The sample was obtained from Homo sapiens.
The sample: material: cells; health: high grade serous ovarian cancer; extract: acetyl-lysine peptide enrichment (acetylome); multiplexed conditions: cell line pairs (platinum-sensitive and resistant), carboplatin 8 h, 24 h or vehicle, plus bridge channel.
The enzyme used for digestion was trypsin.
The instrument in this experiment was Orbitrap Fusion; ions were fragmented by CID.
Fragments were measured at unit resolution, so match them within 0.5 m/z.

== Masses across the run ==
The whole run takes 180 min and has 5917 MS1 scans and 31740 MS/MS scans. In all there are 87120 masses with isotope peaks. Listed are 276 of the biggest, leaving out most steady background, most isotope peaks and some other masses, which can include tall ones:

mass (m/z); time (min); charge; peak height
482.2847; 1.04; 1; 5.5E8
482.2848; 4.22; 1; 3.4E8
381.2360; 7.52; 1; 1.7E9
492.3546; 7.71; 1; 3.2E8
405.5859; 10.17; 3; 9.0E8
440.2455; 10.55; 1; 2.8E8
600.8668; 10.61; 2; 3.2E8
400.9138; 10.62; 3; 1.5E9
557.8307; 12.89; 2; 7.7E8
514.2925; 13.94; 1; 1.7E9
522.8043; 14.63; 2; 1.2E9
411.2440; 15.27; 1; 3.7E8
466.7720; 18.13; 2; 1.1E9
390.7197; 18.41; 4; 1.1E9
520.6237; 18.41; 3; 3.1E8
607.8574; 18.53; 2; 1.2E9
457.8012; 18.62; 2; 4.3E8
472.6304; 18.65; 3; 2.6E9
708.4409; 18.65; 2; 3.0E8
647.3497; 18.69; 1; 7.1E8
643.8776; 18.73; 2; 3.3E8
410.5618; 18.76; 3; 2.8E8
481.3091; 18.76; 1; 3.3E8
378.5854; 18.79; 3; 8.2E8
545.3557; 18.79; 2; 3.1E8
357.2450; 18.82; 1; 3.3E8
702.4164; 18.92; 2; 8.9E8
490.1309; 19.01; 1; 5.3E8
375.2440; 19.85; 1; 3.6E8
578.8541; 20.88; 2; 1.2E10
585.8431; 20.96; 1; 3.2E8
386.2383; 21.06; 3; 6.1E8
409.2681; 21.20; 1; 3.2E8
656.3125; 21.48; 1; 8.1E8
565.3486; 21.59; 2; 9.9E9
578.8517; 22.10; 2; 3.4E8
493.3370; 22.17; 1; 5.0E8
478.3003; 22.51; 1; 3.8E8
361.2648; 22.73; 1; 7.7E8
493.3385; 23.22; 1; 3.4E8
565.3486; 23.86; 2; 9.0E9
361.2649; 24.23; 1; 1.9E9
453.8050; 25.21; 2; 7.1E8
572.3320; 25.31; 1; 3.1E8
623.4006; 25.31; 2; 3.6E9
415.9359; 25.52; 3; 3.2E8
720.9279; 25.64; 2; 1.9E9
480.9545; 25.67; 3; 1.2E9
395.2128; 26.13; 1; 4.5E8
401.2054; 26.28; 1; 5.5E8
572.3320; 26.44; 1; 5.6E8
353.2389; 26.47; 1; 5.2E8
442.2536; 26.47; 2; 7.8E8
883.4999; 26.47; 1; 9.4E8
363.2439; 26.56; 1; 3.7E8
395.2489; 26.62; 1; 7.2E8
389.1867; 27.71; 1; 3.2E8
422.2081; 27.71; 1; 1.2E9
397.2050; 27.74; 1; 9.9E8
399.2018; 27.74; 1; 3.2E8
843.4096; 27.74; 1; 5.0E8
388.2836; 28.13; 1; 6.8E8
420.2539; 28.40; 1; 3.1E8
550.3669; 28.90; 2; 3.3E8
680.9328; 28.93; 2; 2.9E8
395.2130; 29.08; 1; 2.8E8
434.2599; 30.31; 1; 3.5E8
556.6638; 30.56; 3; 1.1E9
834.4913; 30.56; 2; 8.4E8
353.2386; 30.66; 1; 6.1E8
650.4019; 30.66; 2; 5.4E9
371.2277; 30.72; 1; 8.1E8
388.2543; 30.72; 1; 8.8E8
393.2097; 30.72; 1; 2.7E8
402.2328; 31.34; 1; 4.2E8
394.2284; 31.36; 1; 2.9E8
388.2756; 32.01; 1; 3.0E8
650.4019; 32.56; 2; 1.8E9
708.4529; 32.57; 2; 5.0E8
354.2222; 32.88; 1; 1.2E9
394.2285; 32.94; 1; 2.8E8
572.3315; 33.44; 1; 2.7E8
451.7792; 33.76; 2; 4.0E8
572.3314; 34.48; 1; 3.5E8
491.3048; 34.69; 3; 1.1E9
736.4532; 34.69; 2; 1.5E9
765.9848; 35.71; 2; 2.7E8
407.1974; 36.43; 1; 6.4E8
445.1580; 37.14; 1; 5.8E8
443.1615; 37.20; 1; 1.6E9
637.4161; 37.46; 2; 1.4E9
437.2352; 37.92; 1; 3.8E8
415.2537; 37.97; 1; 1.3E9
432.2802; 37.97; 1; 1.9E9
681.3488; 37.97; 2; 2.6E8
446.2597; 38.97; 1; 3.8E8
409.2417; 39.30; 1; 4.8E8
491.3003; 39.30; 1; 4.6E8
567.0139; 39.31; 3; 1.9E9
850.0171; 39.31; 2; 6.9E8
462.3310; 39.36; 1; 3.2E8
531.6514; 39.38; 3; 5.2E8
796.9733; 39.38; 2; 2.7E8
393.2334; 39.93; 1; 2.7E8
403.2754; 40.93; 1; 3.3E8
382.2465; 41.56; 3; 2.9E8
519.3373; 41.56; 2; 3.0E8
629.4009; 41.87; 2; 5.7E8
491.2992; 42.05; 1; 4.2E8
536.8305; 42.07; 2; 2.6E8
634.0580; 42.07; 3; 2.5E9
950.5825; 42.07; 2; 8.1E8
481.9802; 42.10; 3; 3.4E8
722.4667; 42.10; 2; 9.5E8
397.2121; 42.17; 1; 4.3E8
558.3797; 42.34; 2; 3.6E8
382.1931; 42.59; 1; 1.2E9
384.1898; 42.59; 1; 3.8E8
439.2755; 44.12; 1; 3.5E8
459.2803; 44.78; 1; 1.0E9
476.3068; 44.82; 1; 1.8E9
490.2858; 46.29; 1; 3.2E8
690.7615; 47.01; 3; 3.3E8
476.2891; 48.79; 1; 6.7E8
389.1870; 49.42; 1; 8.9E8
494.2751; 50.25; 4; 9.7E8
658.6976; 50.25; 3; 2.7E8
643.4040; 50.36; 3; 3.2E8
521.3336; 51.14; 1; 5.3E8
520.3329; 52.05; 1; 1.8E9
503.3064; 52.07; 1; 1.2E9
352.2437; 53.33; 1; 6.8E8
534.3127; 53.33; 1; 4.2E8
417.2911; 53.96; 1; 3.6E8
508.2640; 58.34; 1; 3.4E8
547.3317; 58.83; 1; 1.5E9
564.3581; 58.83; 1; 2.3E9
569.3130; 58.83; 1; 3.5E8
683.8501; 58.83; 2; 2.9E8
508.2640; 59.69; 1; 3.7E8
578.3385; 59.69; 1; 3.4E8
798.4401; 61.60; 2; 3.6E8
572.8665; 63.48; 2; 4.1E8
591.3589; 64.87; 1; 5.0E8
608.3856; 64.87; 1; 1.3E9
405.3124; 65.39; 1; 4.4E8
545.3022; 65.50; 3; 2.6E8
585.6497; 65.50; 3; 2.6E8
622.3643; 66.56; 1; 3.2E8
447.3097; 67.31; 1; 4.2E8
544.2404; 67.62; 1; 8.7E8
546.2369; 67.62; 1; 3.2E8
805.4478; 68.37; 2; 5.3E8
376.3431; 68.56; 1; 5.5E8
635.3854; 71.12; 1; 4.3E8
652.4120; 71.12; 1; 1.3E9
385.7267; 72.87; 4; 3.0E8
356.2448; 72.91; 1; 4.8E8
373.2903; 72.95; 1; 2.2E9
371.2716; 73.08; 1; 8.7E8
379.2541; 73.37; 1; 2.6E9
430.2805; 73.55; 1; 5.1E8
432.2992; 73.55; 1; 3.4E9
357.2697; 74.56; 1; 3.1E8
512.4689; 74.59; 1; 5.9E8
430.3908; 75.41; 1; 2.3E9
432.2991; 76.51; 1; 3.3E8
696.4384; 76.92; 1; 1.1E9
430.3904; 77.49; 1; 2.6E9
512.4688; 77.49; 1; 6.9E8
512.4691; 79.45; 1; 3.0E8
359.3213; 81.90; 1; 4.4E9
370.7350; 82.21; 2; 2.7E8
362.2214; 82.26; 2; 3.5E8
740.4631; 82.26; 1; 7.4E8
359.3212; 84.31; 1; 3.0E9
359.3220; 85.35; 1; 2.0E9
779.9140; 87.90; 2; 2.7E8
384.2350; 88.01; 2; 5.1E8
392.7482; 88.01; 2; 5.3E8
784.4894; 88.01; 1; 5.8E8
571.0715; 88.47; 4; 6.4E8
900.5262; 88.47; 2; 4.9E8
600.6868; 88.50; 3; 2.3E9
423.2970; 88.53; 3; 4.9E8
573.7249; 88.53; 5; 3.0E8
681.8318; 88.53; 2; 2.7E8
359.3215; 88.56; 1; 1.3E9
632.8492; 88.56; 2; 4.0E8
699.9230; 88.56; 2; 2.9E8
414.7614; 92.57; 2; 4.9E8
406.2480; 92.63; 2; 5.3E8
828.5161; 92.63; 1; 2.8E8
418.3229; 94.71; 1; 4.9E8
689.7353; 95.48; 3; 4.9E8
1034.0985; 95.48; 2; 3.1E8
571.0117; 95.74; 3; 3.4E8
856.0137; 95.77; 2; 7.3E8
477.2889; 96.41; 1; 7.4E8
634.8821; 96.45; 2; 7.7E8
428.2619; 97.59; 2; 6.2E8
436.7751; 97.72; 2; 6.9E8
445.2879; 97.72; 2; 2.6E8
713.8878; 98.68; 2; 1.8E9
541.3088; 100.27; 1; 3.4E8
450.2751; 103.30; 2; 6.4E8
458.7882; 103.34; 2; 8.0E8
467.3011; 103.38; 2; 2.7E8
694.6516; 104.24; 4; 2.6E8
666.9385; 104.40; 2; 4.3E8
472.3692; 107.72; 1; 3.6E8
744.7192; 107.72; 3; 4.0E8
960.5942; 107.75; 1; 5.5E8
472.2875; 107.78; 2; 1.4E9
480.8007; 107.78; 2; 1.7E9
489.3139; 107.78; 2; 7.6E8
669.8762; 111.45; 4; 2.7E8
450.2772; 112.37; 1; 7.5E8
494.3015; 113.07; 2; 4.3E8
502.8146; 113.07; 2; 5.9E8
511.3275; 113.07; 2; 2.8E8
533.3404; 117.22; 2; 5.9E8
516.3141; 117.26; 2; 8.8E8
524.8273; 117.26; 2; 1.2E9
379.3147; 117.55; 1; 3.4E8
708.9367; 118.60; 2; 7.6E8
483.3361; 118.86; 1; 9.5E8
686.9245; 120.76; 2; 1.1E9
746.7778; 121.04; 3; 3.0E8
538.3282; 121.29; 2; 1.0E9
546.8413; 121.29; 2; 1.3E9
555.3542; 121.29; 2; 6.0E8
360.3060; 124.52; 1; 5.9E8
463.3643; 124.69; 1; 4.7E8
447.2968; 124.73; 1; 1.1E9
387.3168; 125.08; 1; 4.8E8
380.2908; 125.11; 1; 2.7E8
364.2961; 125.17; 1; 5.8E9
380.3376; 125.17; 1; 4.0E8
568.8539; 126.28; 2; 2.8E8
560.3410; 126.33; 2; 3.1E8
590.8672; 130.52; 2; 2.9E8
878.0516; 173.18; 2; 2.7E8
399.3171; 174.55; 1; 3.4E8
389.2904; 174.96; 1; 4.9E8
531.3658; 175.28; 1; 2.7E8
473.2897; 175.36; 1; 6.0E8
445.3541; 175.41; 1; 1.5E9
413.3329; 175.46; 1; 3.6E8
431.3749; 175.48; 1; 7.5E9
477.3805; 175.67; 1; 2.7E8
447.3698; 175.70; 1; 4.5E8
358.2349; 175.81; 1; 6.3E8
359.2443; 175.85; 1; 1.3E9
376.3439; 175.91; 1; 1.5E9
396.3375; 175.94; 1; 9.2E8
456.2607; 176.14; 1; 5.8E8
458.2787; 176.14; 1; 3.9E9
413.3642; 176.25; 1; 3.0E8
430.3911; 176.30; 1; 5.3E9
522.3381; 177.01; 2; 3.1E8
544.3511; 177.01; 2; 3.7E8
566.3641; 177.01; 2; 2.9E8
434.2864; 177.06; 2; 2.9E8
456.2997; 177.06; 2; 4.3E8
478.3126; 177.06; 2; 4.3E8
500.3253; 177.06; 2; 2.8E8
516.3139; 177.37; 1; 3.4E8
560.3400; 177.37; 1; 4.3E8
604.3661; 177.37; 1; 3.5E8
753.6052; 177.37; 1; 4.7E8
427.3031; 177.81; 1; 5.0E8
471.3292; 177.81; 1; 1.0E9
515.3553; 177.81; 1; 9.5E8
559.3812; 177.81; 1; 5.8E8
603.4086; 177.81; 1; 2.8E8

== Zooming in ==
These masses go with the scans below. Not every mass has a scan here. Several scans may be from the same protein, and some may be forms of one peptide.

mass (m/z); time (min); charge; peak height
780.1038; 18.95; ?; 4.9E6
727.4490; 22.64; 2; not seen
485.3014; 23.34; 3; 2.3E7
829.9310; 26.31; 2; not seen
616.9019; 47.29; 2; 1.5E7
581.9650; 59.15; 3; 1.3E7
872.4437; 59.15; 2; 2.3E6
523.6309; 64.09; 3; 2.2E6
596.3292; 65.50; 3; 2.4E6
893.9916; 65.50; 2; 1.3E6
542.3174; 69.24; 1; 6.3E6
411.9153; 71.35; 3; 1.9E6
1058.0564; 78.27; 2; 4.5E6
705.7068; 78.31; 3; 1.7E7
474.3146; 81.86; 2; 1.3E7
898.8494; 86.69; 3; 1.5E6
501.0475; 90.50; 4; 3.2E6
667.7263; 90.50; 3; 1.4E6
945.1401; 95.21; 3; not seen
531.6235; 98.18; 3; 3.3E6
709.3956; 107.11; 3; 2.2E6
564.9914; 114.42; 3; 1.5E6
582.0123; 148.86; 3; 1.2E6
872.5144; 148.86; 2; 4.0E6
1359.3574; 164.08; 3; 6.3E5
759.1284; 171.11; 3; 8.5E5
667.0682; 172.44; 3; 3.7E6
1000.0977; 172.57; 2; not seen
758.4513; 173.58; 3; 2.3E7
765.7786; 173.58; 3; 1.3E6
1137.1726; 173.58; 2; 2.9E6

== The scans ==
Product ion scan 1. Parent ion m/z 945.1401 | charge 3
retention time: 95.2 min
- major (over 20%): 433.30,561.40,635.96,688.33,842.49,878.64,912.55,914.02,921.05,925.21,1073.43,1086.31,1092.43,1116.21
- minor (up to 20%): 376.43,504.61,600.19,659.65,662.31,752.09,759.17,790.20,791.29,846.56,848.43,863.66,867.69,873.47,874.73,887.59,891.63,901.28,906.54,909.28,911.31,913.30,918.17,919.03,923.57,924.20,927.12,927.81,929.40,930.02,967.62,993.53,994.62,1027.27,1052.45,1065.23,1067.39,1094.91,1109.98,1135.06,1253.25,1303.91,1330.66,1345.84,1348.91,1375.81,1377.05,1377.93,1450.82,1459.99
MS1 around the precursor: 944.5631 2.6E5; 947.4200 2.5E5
Identified fragments: 878.64 [y_6]; 993.53 [y_7 +D]; 1092.43 [y_8 +V]; 659.65 [y_10^2 +PQ]; 688.33 [y_11^2 +G]; 752.09 [y_12^2 +Q]; 924.20 [y_15^2 +DTQ]; 873.47 [b_6]; 1330.66 [b_10]; 433.30 [y_3-18]; 561.40 [y_4-18]; 994.62 [y_7 iso1]
Rank 1: (tmt)-VGNPFELDTQQGPQVDK(ac)EQFER isolated at M+1
Certainty: 0.35
Protein: Aldehyde dehydrogenase X, mitochondrial (ALDH1B1, P30837), if the peptide is right

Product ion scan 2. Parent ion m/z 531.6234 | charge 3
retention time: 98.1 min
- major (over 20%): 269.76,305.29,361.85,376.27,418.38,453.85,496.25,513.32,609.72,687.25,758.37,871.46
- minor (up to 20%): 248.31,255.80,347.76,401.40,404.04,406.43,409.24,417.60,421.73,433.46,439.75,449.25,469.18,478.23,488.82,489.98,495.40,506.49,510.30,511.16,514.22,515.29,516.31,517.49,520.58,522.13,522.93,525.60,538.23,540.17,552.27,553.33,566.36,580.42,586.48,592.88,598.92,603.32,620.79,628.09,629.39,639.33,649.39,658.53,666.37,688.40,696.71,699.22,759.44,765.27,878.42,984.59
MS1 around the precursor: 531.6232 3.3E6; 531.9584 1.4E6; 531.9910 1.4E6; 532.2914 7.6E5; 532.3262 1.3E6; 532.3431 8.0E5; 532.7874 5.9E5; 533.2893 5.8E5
Identified fragments: 409.24 [y_3 +FSR]; 540.17 [y_4 +M]; 687.25 [y_5 +F]; 758.37 [y_6 +A]; 871.46 [y_7 +L]; 984.59 [y_8 +L]; 538.23 [b_3 +(tmt)-NGH]; 269.76 [b_3^2]; 305.29 [b_4^2 +A]; 361.85 [b_5^2 +L]; 418.38 [b_6^2 +L]; 453.85 [b_7^2 +A]; 592.88 [b_9^2 +FM]; 666.37 [b_10^2 +F]; 510.30 [a_3]; 688.40 [y_5 iso1]; 759.44 [y_6 iso1]
Rank 1: (tmt)-NGHALLAFMFSR
Certainty: 0.99
Protein: Protein TANC1 (TANC1, Q9C0D5)

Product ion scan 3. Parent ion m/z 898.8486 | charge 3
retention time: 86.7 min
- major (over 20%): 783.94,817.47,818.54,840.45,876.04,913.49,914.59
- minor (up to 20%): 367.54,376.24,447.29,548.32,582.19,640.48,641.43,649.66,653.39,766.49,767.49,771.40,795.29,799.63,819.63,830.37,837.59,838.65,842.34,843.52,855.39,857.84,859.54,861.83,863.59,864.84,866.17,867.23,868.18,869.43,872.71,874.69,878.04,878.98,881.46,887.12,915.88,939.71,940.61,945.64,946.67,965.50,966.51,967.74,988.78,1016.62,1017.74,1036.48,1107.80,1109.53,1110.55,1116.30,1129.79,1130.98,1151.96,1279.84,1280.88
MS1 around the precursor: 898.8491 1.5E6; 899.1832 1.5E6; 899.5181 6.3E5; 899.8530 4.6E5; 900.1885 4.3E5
Identified fragments: 376.24 [y_1 +K(tmt)]; 447.29 [y_2 +A]; 548.32 [y_3 +T]; 817.47 [y_6 +PAT]; 945.64 [y_7 +Q]; 1016.62 [y_8 +A]; 1129.79 [y_9 +I]; 771.40 [b_5]; 842.34 [b_6 +A]; 913.49 [b_7 +A]; 1109.53 [b_9 +PV]; 1279.84 [b_10 +K(ac)]; 840.45 [b_14^2]; 818.54 [y_6 iso1]; 843.52 [b_6 iso1]; 946.67 [y_7 iso1]; 1130.98 [y_9 iso1]
Rank 1: (tmt)-VQGAWAAPVK(ac)SQAIAQPATTAK(tmt)
Certainty: 0.99
Protein: Alpha-ketoglutarate-dependent dioxygenase alkB homolog 3 (ALKBH3, Q96Q83)

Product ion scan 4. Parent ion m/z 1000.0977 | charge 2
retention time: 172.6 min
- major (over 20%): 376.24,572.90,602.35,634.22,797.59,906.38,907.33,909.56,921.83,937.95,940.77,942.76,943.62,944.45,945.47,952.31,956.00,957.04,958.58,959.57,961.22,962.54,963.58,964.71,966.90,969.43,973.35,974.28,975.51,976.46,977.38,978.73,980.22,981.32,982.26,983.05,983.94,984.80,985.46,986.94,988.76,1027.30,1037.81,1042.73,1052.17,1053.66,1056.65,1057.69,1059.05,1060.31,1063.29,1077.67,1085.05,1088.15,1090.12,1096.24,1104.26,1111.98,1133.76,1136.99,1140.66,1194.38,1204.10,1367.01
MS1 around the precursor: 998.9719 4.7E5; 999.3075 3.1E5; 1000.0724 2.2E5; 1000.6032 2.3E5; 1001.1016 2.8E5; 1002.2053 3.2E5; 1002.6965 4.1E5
Identified fragments: 376.24 [y_1 +K(tmt)]; 602.35 [y_3 +LL]; 942.76 [y_6 +LQV]; 634.22 [b_4]; 797.59 [b_5 +Y]; 1057.69 [b_7 +FL]; 943.62 [y_6 iso1]
Rank 1: (tmt)-TTSDYFLLQVLLK(tmt)
Certainty: 0.90
Protein: SUMO-activating enzyme subunit 1 (SAE1, Q9UBE0)

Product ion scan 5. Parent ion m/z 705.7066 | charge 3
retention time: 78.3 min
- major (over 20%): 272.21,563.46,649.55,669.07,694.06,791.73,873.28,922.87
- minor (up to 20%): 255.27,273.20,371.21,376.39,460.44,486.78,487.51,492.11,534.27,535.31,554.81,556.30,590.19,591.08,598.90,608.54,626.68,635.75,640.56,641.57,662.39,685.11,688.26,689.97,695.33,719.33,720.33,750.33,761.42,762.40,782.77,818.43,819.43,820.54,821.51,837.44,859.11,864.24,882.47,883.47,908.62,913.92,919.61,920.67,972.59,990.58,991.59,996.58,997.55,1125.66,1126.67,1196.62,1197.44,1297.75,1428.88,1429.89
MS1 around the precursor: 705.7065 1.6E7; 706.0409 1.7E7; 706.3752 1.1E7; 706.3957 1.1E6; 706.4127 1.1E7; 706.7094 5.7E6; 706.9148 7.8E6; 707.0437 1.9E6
Identified fragments: 272.21 [y_2 +PR]; 371.21 [y_3 +V]; 534.27 [y_4 +Y]; 761.42 [y_6 +GK(ac)]; 818.43 [y_7 +G]; 919.61 [y_8 +T]; 990.58 [y_9 +A]; 556.30 [b_3 +(tmt)-INV]; 719.33 [b_4 +Y]; 882.47 [b_5 +Y]; 996.58 [b_6 +N]; 1125.66 [b_7 +E]; 563.46 [b_7^2]; 1196.62 [b_8 +A]; 598.90 [b_8^2]; 649.55 [b_9^2 +T]; 791.73 [b_12^2 +GGK(ac)]; 873.28 [b_13^2 +Y]; 922.87 [b_14^2 +V]; 972.59 [y_9-18]; 486.78 [y_9-18^2]; 689.97 [y_12-18^2]; 669.07 [b_10-18^2]; 864.24 [b_13-18^2 or b_13-17^2]; 913.92 [b_14-17^2 or b_14-18^2]; 535.31 [y_4 iso1]; 720.33 [b_4 iso1]; 762.40 [y_6 iso1]; 819.43 [y_7 iso1]; 883.47 [b_5 iso1]; 920.67 [y_8 iso1]; 991.59 [y_9 iso1]; 997.55 [b_6 iso1]; 1126.67 [b_7 iso1]; 1197.44 [b_8 iso1]
Rank 1: (tmt)-INVYYNEATGGK(ac)YVPR
Certainty: 0.99
Protein: Tubulin beta-4B chain (TUBB4B, P68371)

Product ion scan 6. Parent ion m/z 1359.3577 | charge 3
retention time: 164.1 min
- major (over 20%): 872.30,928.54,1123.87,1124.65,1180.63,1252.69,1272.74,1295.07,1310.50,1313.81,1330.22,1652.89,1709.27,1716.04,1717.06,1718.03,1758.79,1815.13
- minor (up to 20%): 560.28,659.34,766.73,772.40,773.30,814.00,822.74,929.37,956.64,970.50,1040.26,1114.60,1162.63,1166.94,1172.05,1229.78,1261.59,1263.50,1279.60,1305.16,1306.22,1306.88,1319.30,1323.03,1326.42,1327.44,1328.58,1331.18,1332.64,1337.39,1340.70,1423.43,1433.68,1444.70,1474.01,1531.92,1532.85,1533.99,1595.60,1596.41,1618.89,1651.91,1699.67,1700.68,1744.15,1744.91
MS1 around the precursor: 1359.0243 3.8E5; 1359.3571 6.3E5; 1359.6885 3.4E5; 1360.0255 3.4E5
Identified fragments: 560.28 [y_5]; 659.34 [y_6 +V]; 772.40 [y_7 +I]; 1162.63 [y_10 +NYL]; 1306.88 [y_12 +GS]; 1531.92 [y_14 +PQ]; 766.73 [y_14^2]; 1618.89 [y_15 +S]; 1716.04 [y_16 +P]; 1166.94 [y_22^2]; 956.64 [b_6]; 1328.58 [b_10]; 822.74 [b_13^2 +DTV]; 872.30 [b_14^2 +V]; 928.54 [b_15^2 +I]; 1595.60 [b_28^2]; 1651.91 [b_29^2 +L]; 1114.60 [b_19-18^2]; 1123.87 [b_19^2 or y_32^3]; 1532.85 [y_14 iso1]; 1717.06 [y_16 iso1]
Rank 1: (tmt)-VMDMLHSMGPDTVVITSSDLPSPQGSNYLIVLGSQR isolated at M+2
Certainty: 0.85
Protein: Pyridoxal kinase (PDXK, O00764)

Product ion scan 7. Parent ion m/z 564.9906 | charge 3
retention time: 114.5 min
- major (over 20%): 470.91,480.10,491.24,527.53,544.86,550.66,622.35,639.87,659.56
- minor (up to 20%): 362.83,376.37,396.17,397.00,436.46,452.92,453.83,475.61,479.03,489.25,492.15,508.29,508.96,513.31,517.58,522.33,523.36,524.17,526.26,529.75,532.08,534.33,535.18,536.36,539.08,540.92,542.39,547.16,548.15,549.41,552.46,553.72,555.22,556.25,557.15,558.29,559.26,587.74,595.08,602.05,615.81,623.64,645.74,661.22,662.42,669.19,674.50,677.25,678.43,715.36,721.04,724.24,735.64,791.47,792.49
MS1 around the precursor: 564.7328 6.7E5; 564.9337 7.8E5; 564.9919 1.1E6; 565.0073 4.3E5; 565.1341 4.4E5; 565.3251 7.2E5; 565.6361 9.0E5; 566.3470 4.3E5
Identified fragments: 376.37 [y_1 +K(tmt)]; 491.24 [y_2 +D]; 622.35 [y_3 +M]; 550.66 [y_7^2]; 436.46 [b_5^2]; 536.36 [b_7^2 +SL]; 602.05 [b_8^2 +M]; 659.56 [b_9^2 +D]; 470.91 [b_6-18^2]; 527.53 [b_7-18^2]; 480.10 [b_6^2 or b_2]; 492.15 [y_2 iso1]
Rank 1: (tmt)-LHLMFSLMDK(tmt)
Certainty: 0.99
Protein: Cullin-5 (CUL5, Q93034)

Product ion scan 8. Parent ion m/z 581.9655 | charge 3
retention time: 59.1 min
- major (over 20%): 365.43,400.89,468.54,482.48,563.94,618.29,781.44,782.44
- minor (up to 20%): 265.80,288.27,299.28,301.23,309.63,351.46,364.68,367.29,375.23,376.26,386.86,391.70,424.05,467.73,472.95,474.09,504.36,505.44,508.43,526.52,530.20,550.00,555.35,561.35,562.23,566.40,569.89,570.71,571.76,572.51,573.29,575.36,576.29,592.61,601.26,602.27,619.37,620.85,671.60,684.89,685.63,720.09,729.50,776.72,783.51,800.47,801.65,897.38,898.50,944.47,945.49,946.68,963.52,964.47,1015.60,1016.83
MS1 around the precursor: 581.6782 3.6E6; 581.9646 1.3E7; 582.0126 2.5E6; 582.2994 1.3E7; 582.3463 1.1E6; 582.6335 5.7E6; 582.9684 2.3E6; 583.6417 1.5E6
Identified fragments: 288.27 [y_2 +LR]; 375.23 [y_3 +S]; 561.35 [y_4 +W]; 618.29 [y_5 +G]; 781.44 [y_6 +Y]; 944.47 [y_7 +Y]; 472.95 [y_7^2]; 1015.60 [y_8 +A]; 508.43 [y_8^2]; 572.51 [y_9^2 +Q]; 367.29 [b_1 +(tmt)-H]; 601.26 [b_3 +YA]; 729.50 [b_4 +Q]; 365.43 [b_4^2]; 800.47 [b_5 +A]; 400.89 [b_5^2]; 963.52 [b_6 +Y]; 482.48 [b_6^2]; 563.94 [b_7^2 +Y]; 592.61 [b_8^2 +G]; 391.70 [y_6^2 or b_5-18^2]; 562.23 [y_4 iso1]; 602.27 [b_3 iso1]; 619.37 [y_5 iso1]; 801.65 [b_5 iso1]; 945.49 [y_7 iso1]; 964.47 [b_6 iso1]
Rank 1: (tmt)-HYAQAYYGWSLR
Certainty: 0.99
Protein: EEF1A lysine methyltransferase 4 (EEF1AKMT4, P0DPD7)

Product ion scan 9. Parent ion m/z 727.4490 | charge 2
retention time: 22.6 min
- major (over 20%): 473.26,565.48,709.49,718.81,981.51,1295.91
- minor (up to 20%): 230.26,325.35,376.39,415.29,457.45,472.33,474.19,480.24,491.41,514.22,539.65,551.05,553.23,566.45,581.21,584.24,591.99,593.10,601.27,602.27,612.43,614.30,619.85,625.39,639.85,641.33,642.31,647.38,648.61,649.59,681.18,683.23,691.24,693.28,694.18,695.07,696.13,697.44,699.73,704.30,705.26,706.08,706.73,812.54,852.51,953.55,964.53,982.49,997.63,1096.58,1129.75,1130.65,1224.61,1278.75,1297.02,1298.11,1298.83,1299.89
Identified fragments: 376.39 [y_1 +K(tmt)]; 473.26 [y_2 +P]; 812.54 [y_5 +PLE]; 997.63 [y_7 +GQ]; 457.45 [b_2 +(tmt)-AR]; 514.22 [b_3 +G]; 642.31 [b_4 +Q]; 852.51 [b_6 +PL]; 981.51 [b_7 +E]; 697.44 [y_4-18]; 625.39 [b_4-17]; 964.53 [b_7-17]; 953.55 [a_7]; 718.81 [precursor-18^2]; 474.19 [y_2 iso1]; 982.49 [b_7 iso1]
Rank 1: (tmt)-ARGQPLEPK(tmt)
Certainty: 0.99

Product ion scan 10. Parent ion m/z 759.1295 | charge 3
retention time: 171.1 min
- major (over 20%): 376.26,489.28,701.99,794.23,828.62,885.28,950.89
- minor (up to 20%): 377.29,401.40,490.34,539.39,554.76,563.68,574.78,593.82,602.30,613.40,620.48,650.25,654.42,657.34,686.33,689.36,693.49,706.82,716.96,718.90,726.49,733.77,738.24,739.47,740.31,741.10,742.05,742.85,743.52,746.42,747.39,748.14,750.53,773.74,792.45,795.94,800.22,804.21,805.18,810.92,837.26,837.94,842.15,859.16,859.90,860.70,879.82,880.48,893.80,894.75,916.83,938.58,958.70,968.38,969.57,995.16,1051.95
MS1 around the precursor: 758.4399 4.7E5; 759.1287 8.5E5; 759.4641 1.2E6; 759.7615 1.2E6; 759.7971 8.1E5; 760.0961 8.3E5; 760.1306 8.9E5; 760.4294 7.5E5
Identified fragments: 376.26 [y_1 +K(tmt)]; 489.28 [y_2 +I]; 689.36 [y_4 +SL]; 938.58 [y_15^2]; 657.34 [b_4]; 968.38 [b_7 +TPL]; 620.48 [b_10^2 +SAL]; 794.23 [b_13^2 +YLA]; 837.94 [b_14^2 +S]; 950.89 [b_16^2 +LI]; 828.62 [b_14-18^2]; 885.28 [b_15-18^2]; 701.99 [b_11^2 or y_11-18^2]; 377.29 [y_1 iso1]; 490.34 [y_2 iso1]
Rank 1: (tmt)-VAEQTPLSALYLASLIK(tmt)
Certainty: 0.90
Protein: Aldehyde dehydrogenase X, mitochondrial (ALDH1B1, P30837)

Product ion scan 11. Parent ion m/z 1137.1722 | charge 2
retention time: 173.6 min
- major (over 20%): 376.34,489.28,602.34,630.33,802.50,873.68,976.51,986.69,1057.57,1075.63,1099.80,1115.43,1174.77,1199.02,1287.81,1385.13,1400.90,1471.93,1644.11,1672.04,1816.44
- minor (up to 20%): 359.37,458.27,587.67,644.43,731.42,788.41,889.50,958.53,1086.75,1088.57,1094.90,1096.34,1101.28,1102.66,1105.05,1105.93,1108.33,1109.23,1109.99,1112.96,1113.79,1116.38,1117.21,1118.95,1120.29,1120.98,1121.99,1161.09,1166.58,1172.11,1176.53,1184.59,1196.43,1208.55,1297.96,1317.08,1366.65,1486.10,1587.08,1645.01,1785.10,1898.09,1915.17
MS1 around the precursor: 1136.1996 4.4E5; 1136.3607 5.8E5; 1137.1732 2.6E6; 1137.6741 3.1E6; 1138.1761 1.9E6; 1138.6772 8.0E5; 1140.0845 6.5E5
Identified fragments: 376.34 [y_1 +K(tmt)]; 489.28 [y_2 +L]; 731.42 [y_4 +EL]; 802.50 [y_5 +A]; 873.68 [y_6 +A]; 986.69 [y_7 +I]; 1099.80 [y_8 +I]; 1199.02 [y_9 +V]; 1297.96 [y_10 +V]; 1385.13 [y_11 +S]; 1486.10 [y_12 +T]; 1587.08 [y_13 +T]; 1644.11 [y_14 +G]; 1915.17 [y_17 +VGD]; 359.37 [b_1 +(tmt)-E]; 458.27 [b_2 +V]; 630.33 [b_4 +GD]; 788.41 [b_6 +GT]; 889.50 [b_7 +T]; 976.51 [b_8 +S]; 1075.63 [b_9 +V]; 1174.77 [b_10 +V]; 1287.81 [b_11 +I]; 1400.90 [b_12 +I]; 1471.93 [b_13 +A]; 1672.04 [b_15 +AE]; 1785.10 [b_16 +L]; 1898.09 [b_17 +L]; 958.53 [b_8-18]; 1057.57 [b_9-18]; 602.34 [a_4 or y_3]; 1645.01 [y_14 iso1]
Rank 1: (tmt)-EVGDGTTSVVIIAAELLK(tmt)
Certainty: 0.99
Protein: T-complex protein 1 subunit alpha (TCP1, P17987)

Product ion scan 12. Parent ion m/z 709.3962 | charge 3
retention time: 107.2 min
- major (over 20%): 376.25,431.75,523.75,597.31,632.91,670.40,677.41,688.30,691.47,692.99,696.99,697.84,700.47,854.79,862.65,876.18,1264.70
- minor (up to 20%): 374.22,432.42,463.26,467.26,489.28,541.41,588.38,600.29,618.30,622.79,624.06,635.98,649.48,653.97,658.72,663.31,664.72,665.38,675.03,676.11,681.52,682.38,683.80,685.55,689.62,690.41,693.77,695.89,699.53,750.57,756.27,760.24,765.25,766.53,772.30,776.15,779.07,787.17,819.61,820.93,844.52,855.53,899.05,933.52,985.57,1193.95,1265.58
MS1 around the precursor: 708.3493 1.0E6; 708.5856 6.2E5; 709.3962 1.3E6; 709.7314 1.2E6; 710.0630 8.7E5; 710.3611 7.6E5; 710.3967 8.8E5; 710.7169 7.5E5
Identified fragments: 376.25 [y_1 +K(tmt)]; 489.28 [y_2 +I]; 618.30 [y_3 +E]; 765.25 [y_4 +F]; 862.65 [y_5 +P]; 431.75 [y_5^2]; 933.52 [y_6 +A]; 467.26 [y_6^2]; 523.75 [b_8^2]; 597.31 [b_9^2 +F]; 1264.70 [b_10 +A]; 632.91 [b_10^2]; 681.52 [b_11^2 +P]; 819.61 [b_13^2 +FE]; 600.29 [y_3-18]; 374.22 [y_4-18^2]; 844.52 [y_5-18]; 588.38 [b_9-18^2]; 876.18 [b_14^2 or b_7]; 1265.58 [b_10 iso1]
Rank 1: (tmt)-TLAGSC(cam)GK(ac)FAPFEIK(tmt)
Certainty: 0.99
Protein: Chromatin assembly factor 1 subunit A (CHAF1A, Q13111)

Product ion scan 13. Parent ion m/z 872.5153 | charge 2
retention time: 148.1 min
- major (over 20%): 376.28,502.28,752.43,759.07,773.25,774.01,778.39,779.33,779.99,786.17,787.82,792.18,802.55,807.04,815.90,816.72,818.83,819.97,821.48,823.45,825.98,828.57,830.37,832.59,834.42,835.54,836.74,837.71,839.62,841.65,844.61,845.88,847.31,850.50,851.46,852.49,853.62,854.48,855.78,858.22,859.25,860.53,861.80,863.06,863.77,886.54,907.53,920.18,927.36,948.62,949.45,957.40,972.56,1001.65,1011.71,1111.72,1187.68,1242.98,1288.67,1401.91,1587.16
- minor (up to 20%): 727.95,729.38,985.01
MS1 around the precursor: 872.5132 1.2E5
Identified fragments: 502.28 [y_4]; 886.54 [y_7 +VK(ac)D]; 1001.65 [y_8 +D]; 1187.68 [y_9 +W]; 1288.67 [y_10 +T]; 1401.91 [y_11 +L]; 858.22 [b_5]; 957.40 [b_6 +V]; 830.37 [a_5]; 863.77 [precursor-18^2]; 859.25 [b_5 iso1]
Rank 1: (tmt)-LLTWDVK(ac)DTLLR
Certainty: 0.99
Protein: Haloacid dehalogenase-like hydrolase domain-containing protein 3 (HDHD3, Q9BSH5)

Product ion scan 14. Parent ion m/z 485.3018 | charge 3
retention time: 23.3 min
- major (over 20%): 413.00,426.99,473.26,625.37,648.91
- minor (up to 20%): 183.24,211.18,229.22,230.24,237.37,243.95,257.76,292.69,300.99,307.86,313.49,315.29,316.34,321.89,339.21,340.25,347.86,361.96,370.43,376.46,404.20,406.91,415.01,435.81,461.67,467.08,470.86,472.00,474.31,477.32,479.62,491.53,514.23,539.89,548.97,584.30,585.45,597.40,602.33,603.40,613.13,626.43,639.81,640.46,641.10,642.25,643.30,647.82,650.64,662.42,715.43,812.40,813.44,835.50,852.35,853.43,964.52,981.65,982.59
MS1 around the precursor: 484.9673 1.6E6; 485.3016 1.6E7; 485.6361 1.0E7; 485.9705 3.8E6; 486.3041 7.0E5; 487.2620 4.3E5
The same neutral mass as scan 9, in a different charge state. Recurring here: scan 9's b_3, b_4, b_7, y_1, y_2 and y_5.
Identified fragments: 376.46 [y_1 +K(tmt)]; 473.26 [y_2 +P]; 237.37 [y_2^2]; 602.33 [y_3 +E]; 715.43 [y_4 +L]; 812.40 [y_5 +P]; 406.91 [y_5^2]; 229.22 [b_2^2 +(tmt)-AR]; 514.23 [b_3 +G]; 257.76 [b_3^2]; 642.25 [b_4 +Q]; 321.89 [b_4^2]; 370.43 [b_5^2 +P]; 426.99 [b_6^2 +L]; 981.65 [b_7 +E]; 491.53 [b_7^2]; 539.89 [b_8^2 +P]; 584.30 [y_3-18]; 625.37 [b_4-17]; 479.62 [precursor-18^3]; 474.31 [y_2 iso1]; 585.45 [y_3-18 iso1]; 603.40 [y_3 iso1]; 626.43 [b_4-17 iso1]; 643.30 [b_4 iso1]; 813.44 [y_5 iso1]; 982.59 [b_7 iso1]
Rank 1: (tmt)-ARGQPLEPK(tmt)
Certainty: 0.99

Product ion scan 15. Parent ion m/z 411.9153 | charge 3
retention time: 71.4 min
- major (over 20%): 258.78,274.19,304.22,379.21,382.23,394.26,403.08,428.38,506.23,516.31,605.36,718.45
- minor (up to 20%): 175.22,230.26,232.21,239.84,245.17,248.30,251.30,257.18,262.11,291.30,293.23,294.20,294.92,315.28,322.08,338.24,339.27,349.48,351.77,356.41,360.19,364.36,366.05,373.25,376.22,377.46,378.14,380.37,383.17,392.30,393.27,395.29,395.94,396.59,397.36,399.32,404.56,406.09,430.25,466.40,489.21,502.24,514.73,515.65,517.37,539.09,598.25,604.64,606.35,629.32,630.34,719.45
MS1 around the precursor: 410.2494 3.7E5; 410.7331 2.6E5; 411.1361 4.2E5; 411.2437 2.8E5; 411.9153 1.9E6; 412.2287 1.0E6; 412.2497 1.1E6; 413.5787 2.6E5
Identified fragments: 232.21 [y_2 +GR]; 379.21 [y_3 +F]; 516.31 [y_4 +H]; 258.78 [y_4^2]; 629.32 [y_5 +L]; 315.28 [y_5^2]; 393.27 [b_1 +(tmt)-Y]; 506.23 [b_2 +I]; 605.36 [b_3 +V]; 718.45 [b_4 +L]; 428.38 [b_5^2 +H]; 380.37 [y_3 iso1]; 517.37 [y_4 iso1]; 606.35 [b_3 iso1]; 630.34 [y_5 iso1]; 719.45 [b_4 iso1]
Rank 1: (tmt)-YIVLHFGR
Certainty: 0.99
Protein: Serine/threonine-protein kinase ATR (ATR, Q13535)

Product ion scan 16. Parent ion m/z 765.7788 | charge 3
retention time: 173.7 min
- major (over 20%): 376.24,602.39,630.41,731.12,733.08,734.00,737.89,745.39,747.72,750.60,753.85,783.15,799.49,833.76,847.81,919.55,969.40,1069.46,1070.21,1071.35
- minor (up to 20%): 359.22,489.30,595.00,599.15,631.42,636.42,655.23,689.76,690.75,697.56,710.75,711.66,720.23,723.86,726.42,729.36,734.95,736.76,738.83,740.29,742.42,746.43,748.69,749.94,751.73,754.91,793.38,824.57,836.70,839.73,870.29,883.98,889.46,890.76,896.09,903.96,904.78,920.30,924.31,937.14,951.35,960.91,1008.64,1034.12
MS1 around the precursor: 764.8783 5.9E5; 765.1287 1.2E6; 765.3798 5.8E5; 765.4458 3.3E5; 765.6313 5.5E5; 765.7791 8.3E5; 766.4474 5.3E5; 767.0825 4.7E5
Relative to scan 11, the neutral mass is about 21.98 Da heavier. The peaks in common include scan 11's b_1, b_4, b_7, y_1 and y_2. Moved by the same mass: that scan's y_5 to 824.57, y_7 to 1008.64.
Identified fragments: 376.24 [y_1 +K(tmt)]; 489.30 [y_2 +L]; 602.39 [y_3 +L]; 824.57 [y_5 +AE(na)]; 1008.64 [y_7 +IA]; 833.76 [y_14^2]; 919.55 [y_16^2 +GD]; 969.40 [y_17^2 +V]; 359.22 [b_1 +(tmt)-E]; 630.41 [b_4 +VGD]; 889.46 [b_7 +GTT]; 736.76 [b_13^2]; 847.81 [b_15^2 +AE(na)]; 903.96 [b_16^2 +L]; 631.42 [b_4 iso1]
Rank 1: (tmt)-EVGDGTTSVVIIAAELLK(tmt) with a sodium ion in place of a proton (+21.982 Da) (unlocalised)
Certainty: 0.90
Protein: T-complex protein 1 subunit alpha (TCP1, P17987)

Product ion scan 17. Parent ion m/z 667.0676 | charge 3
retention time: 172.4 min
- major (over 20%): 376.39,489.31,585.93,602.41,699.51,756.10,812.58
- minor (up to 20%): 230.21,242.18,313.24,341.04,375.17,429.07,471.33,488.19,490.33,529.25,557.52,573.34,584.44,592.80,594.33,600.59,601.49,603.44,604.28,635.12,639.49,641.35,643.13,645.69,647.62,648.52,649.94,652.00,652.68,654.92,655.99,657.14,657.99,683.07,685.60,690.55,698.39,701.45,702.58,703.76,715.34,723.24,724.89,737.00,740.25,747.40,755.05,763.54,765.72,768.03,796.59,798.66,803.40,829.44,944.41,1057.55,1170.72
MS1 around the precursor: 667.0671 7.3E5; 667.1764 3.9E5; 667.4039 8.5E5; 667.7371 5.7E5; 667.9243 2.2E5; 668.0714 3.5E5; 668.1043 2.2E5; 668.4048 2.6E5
Same neutral mass as scan 4, in a different charge state and at about the same time. Shared peaks include that scan's b_7, y_1 and y_3.
Identified fragments: 376.39 [y_1 +K(tmt)]; 489.31 [y_2 +L]; 602.41 [y_3 +L]; 701.45 [y_4 +V]; 829.44 [y_5 +Q]; 944.41 [b_6]; 1057.55 [b_7 +L]; 529.25 [b_7^2]; 1170.72 [b_8 +L]; 585.93 [b_8^2]; 649.94 [b_9^2 +Q]; 699.51 [b_10^2 +V]; 756.10 [b_11^2 +L]; 812.58 [b_12^2 +L]; 471.33 [y_2-18]; 584.44 [y_3-18]; 690.55 [b_10-18^2]; 490.33 [y_2 iso1]; 603.44 [y_3 iso1]; 702.58 [y_4 iso1]
Rank 1: (tmt)-TTSDYFLLQVLLK(tmt)
Certainty: 0.99
Protein: SUMO-activating enzyme subunit 1 (SAE1, Q9UBE0)

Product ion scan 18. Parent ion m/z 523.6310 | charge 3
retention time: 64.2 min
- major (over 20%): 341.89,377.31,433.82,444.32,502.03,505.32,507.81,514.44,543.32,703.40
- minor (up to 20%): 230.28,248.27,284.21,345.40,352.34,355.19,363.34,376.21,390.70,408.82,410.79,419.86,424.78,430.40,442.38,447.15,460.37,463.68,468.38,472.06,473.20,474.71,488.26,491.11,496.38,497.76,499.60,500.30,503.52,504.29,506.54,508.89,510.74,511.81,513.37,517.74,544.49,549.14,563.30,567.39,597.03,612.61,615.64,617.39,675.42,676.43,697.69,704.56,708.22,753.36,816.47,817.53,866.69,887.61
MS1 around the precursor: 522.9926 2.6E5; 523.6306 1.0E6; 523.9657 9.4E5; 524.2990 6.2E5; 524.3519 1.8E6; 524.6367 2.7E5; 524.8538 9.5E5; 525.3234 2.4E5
Identified fragments: 444.32 [y_3 +VK(ac)R]; 543.32 [y_4 +V]; 703.40 [y_5 +C(cam)]; 352.34 [y_5^2]; 816.47 [y_6 +L]; 408.82 [y_6^2]; 887.61 [y_7 +A]; 502.03 [y_8^2 +D]; 430.40 [b_2 +(tmt)-SL]; 567.39 [b_3 +H]; 341.89 [b_4^2 +D]; 753.36 [b_5 +A]; 377.31 [b_5^2]; 433.82 [b_6^2 +L]; 563.30 [b_8^2 +C(cam)V]; 697.69 [b_10^2 +VK(ac)]; 517.74 [precursor-18^3]; 544.49 [y_4 iso1]; 704.56 [y_5 iso1]; 817.53 [y_6 iso1]
Rank 1: (tmt)-SLHDALC(cam)VVK(ac)R
Certainty: 0.99
Protein: T-complex protein 1 subunit alpha (TCP1, P17987)

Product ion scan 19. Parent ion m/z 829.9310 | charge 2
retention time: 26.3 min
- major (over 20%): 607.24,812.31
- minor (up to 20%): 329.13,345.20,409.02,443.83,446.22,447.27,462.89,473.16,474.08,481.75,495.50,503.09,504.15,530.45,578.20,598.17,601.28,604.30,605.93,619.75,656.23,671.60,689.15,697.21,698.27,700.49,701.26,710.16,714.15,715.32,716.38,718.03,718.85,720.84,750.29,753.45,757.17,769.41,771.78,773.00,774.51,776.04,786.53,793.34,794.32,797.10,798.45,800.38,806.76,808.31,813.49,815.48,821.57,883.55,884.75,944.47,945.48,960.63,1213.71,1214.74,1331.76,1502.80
Identified fragments: 446.22 [y_3 +TK(ac)R]; 715.32 [y_6 +GPD]; 944.47 [b_7]; 1213.71 [b_10 +GPD]; 812.31 [b_6-17 or y_7-18]; 447.27 [y_3 iso1]
Rank 1: (tmt)-VSQGVEDGPDTK(ac)R
Certainty: 0.99
Protein: SUMO-activating enzyme subunit 1 (SAE1, Q9UBE0)

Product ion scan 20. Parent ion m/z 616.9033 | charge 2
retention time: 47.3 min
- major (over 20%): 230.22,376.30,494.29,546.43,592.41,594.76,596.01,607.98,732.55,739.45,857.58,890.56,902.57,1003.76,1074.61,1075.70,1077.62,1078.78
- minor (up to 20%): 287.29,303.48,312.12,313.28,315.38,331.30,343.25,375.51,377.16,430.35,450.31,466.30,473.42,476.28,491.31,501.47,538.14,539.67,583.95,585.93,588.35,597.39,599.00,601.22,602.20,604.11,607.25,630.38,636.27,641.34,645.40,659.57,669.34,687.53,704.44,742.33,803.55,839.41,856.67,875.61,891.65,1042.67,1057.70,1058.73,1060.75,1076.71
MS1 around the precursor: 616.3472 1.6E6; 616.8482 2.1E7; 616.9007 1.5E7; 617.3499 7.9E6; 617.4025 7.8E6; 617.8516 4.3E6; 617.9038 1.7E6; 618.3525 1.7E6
Identified fragments: 376.30 [y_1 +K(tmt)]; 546.43 [y_2 +K(ac)]; 645.40 [y_3 +V]; 732.55 [y_4 +S]; 803.55 [y_5 +A]; 890.56 [y_6 +S]; 343.25 [b_1 +(tmt)-L]; 430.35 [b_2 +S]; 501.47 [b_3 +A]; 588.35 [b_4 +S]; 687.53 [b_5 +V]; 857.58 [b_6 +K(ac)]; 315.38 [a_1]; 473.42 [a_3]; 659.57 [a_5]; 607.98 [precursor-18^2]; 377.16 [y_1 iso1]; 891.65 [y_6 iso1]
Rank 1: (tmt)-LSASVK(ac)K(tmt)
Certainty: 0.99
Protein: Death-inducer obliterator 1 (DIDO1, Q9BTC0)

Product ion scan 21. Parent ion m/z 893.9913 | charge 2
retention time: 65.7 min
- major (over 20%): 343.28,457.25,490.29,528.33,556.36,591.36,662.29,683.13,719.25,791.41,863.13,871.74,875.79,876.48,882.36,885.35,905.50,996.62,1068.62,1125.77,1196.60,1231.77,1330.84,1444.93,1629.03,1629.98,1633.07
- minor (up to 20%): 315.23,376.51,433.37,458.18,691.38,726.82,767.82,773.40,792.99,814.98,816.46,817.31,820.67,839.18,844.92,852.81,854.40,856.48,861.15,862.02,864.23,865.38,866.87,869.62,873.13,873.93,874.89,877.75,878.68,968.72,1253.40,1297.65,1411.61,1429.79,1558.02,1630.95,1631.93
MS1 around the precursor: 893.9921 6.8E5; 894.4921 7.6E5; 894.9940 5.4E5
Against scan 5, the neutral mass is about 328.13 Da lighter. The peaks in common include that scan's b_3, b_4, b_5, b_6, b_7 and b_8. Moved by the same mass: scan 5's y_6 to 433.37 (y_2 here), y_7 to 490.29 (y_3 here), y_8 to 591.36 (y_4 here), y_9 to 662.29 (y_5 here).
Identified fragments: 376.51 [y_1 +K(tmt)]; 433.37 [y_2 +G]; 490.29 [y_3 +G]; 591.36 [y_4 +T]; 662.29 [y_5 +A]; 791.41 [y_6 +E]; 905.50 [y_7 +N]; 1068.62 [y_8 +Y]; 1231.77 [y_9 +Y]; 1330.84 [y_10 +V]; 1444.93 [y_11 +N]; 343.28 [b_1 +(tmt)-I]; 457.25 [b_2 +N]; 556.36 [b_3 +V]; 719.25 [b_4 +Y]; 882.36 [b_5 +Y]; 996.62 [b_6 +N]; 1125.77 [b_7 +E]; 1196.60 [b_8 +A]; 1297.65 [b_9 +T]; 1411.61 [b_11 +GG]; 773.40 [y_6-18]; 865.38 [b_5-17]; 315.23 [a_1]; 528.33 [a_3]; 691.38 [a_4]; 854.40 [a_5]; 968.72 [a_6]; 885.35 [precursor-18^2]; 458.18 [b_2 iso1]
Rank 1: (tmt)-INVYYNEATGGK(tmt)
Certainty: 0.99
Protein: Tubulin beta-4B chain (TUBB4B, P68371)

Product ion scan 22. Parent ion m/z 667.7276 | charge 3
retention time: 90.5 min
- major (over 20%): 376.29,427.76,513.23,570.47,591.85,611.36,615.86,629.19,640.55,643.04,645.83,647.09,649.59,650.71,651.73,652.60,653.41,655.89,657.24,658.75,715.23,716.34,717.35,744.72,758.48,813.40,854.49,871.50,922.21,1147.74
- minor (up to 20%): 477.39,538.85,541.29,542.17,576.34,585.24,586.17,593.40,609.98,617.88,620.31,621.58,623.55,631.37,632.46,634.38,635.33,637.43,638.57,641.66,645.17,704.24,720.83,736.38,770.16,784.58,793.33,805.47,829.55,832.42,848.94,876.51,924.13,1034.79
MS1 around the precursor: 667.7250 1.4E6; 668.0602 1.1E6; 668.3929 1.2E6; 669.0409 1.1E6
Identified fragments: 376.29 [y_1 +K(tmt)]; 513.23 [y_2 +H]; 570.47 [y_3 +G]; 717.35 [y_4 +F]; 854.49 [y_5 +H]; 758.48 [b_6]; 871.50 [b_7 +I]; 1034.79 [b_8 +Y]; 1147.74 [b_9 +L]; 643.04 [b_10^2 +H]; 813.40 [b_13^2 +FGH]
Rank 1: (tmt)-LSSAGLIYLHFGHK(tmt)
Certainty: 0.99
Protein: MYG1 exonuclease (MYG1, Q9HB07)

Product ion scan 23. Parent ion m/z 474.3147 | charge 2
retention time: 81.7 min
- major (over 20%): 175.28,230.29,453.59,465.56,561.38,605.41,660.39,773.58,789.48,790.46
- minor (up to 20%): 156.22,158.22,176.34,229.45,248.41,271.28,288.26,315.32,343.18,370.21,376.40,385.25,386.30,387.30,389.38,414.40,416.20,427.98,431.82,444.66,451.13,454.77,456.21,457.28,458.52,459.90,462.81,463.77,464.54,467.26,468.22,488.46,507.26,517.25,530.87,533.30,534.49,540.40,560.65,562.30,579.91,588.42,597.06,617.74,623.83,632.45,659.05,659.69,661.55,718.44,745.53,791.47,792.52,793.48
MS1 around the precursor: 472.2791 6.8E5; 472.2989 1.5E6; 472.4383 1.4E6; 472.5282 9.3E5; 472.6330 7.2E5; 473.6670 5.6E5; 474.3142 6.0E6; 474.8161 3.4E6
Identified fragments: no ion series assigned
Rank 1: no peptide assigned

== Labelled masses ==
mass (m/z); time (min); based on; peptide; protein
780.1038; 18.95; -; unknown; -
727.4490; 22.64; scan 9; (tmt)-ARGQPLEPK(tmt); -
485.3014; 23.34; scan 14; (tmt)-ARGQPLEPK(tmt); -
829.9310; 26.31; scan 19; (tmt)-VSQGVEDGPDTK(ac)R; SAE1
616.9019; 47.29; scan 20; (tmt)-LSASVK(ac)K(tmt); DIDO1
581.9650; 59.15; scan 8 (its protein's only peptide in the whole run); (tmt)-HYAQAYYGWSLR; EEF1AKMT4 (rests on one peptide)
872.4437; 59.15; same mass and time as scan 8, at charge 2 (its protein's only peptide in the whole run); (tmt)-HYAQAYYGWSLR; EEF1AKMT4 (rests on one peptide)
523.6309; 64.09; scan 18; (tmt)-SLHDALC(cam)VVK(ac)R; TCP1
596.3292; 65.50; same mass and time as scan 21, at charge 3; (tmt)-INVYYNEATGGK(tmt); TUBB4B
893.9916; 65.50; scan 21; (tmt)-INVYYNEATGGK(tmt); TUBB4B
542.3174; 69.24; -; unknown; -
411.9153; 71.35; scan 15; (tmt)-YIVLHFGR; ATR
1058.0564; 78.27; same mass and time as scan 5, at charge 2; (tmt)-INVYYNEATGGK(ac)YVPR; TUBB4B
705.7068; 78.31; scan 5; (tmt)-INVYYNEATGGK(ac)YVPR; TUBB4B
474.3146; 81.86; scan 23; unknown; -
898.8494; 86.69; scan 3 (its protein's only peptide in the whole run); (tmt)-VQGAWAAPVK(ac)SQAIAQPATTAK(tmt); ALKBH3 (rests on one peptide)
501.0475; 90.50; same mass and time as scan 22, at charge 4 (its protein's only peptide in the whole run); (tmt)-LSSAGLIYLHFGHK(tmt); MYG1 (rests on one peptide)
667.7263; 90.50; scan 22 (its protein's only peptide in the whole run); (tmt)-LSSAGLIYLHFGHK(tmt); MYG1 (rests on one peptide)
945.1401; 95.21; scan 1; (tmt)-VGNPFELDTQQGPQVDK(ac)EQFER isolated at M+1 (only a guess); ALDH1B1, if the peptide is right
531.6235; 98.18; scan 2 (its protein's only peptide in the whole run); (tmt)-NGHALLAFMFSR; TANC1 (rests on one peptide)
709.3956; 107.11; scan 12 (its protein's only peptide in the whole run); (tmt)-TLAGSC(cam)GK(ac)FAPFEIK(tmt); CHAF1A (rests on one peptide)
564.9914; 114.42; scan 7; (tmt)-LHLMFSLMDK(tmt); CUL5
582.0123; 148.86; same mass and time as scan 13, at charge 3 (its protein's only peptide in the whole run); (tmt)-LLTWDVK(ac)DTLLR; HDHD3 (rests on one peptide)
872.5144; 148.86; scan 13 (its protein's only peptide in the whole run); (tmt)-LLTWDVK(ac)DTLLR; HDHD3 (rests on one peptide)
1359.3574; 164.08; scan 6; (tmt)-VMDMLHSMGPDTVVITSSDLPSPQGSNYLIVLGSQR isolated at M+2; PDXK
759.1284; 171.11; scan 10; (tmt)-VAEQTPLSALYLASLIK(tmt); ALDH1B1
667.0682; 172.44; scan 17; (tmt)-TTSDYFLLQVLLK(tmt); SAE1
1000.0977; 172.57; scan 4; (tmt)-TTSDYFLLQVLLK(tmt); SAE1
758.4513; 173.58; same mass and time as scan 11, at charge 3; (tmt)-EVGDGTTSVVIIAAELLK(tmt); TCP1
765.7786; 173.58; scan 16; (tmt)-EVGDGTTSVVIIAAELLK(tmt), carrying a sodium ion in place of a proton (+21.982 Da) at an undetermined site; TCP1
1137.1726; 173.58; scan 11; (tmt)-EVGDGTTSVVIIAAELLK(tmt); TCP1

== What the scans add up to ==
- Scans 4, 17 and 19: 2 peptides of SUMO-activating enzyme subunit 1 (SAE1, Q9UBE0). These scans cover residues 184-196 and 236-248 of its 346 residues.
- Scans 5 and 21: 2 peptides of Tubulin beta-4B chain (TUBB4B, P68371). These scans cover residues 47-62 of its 445 residues.
- Scans 11, 16 and 18: 2 peptides of T-complex protein 1 subunit alpha (TCP1, P17987). These scans cover residues 85-102 and 391-401 of its 556 residues.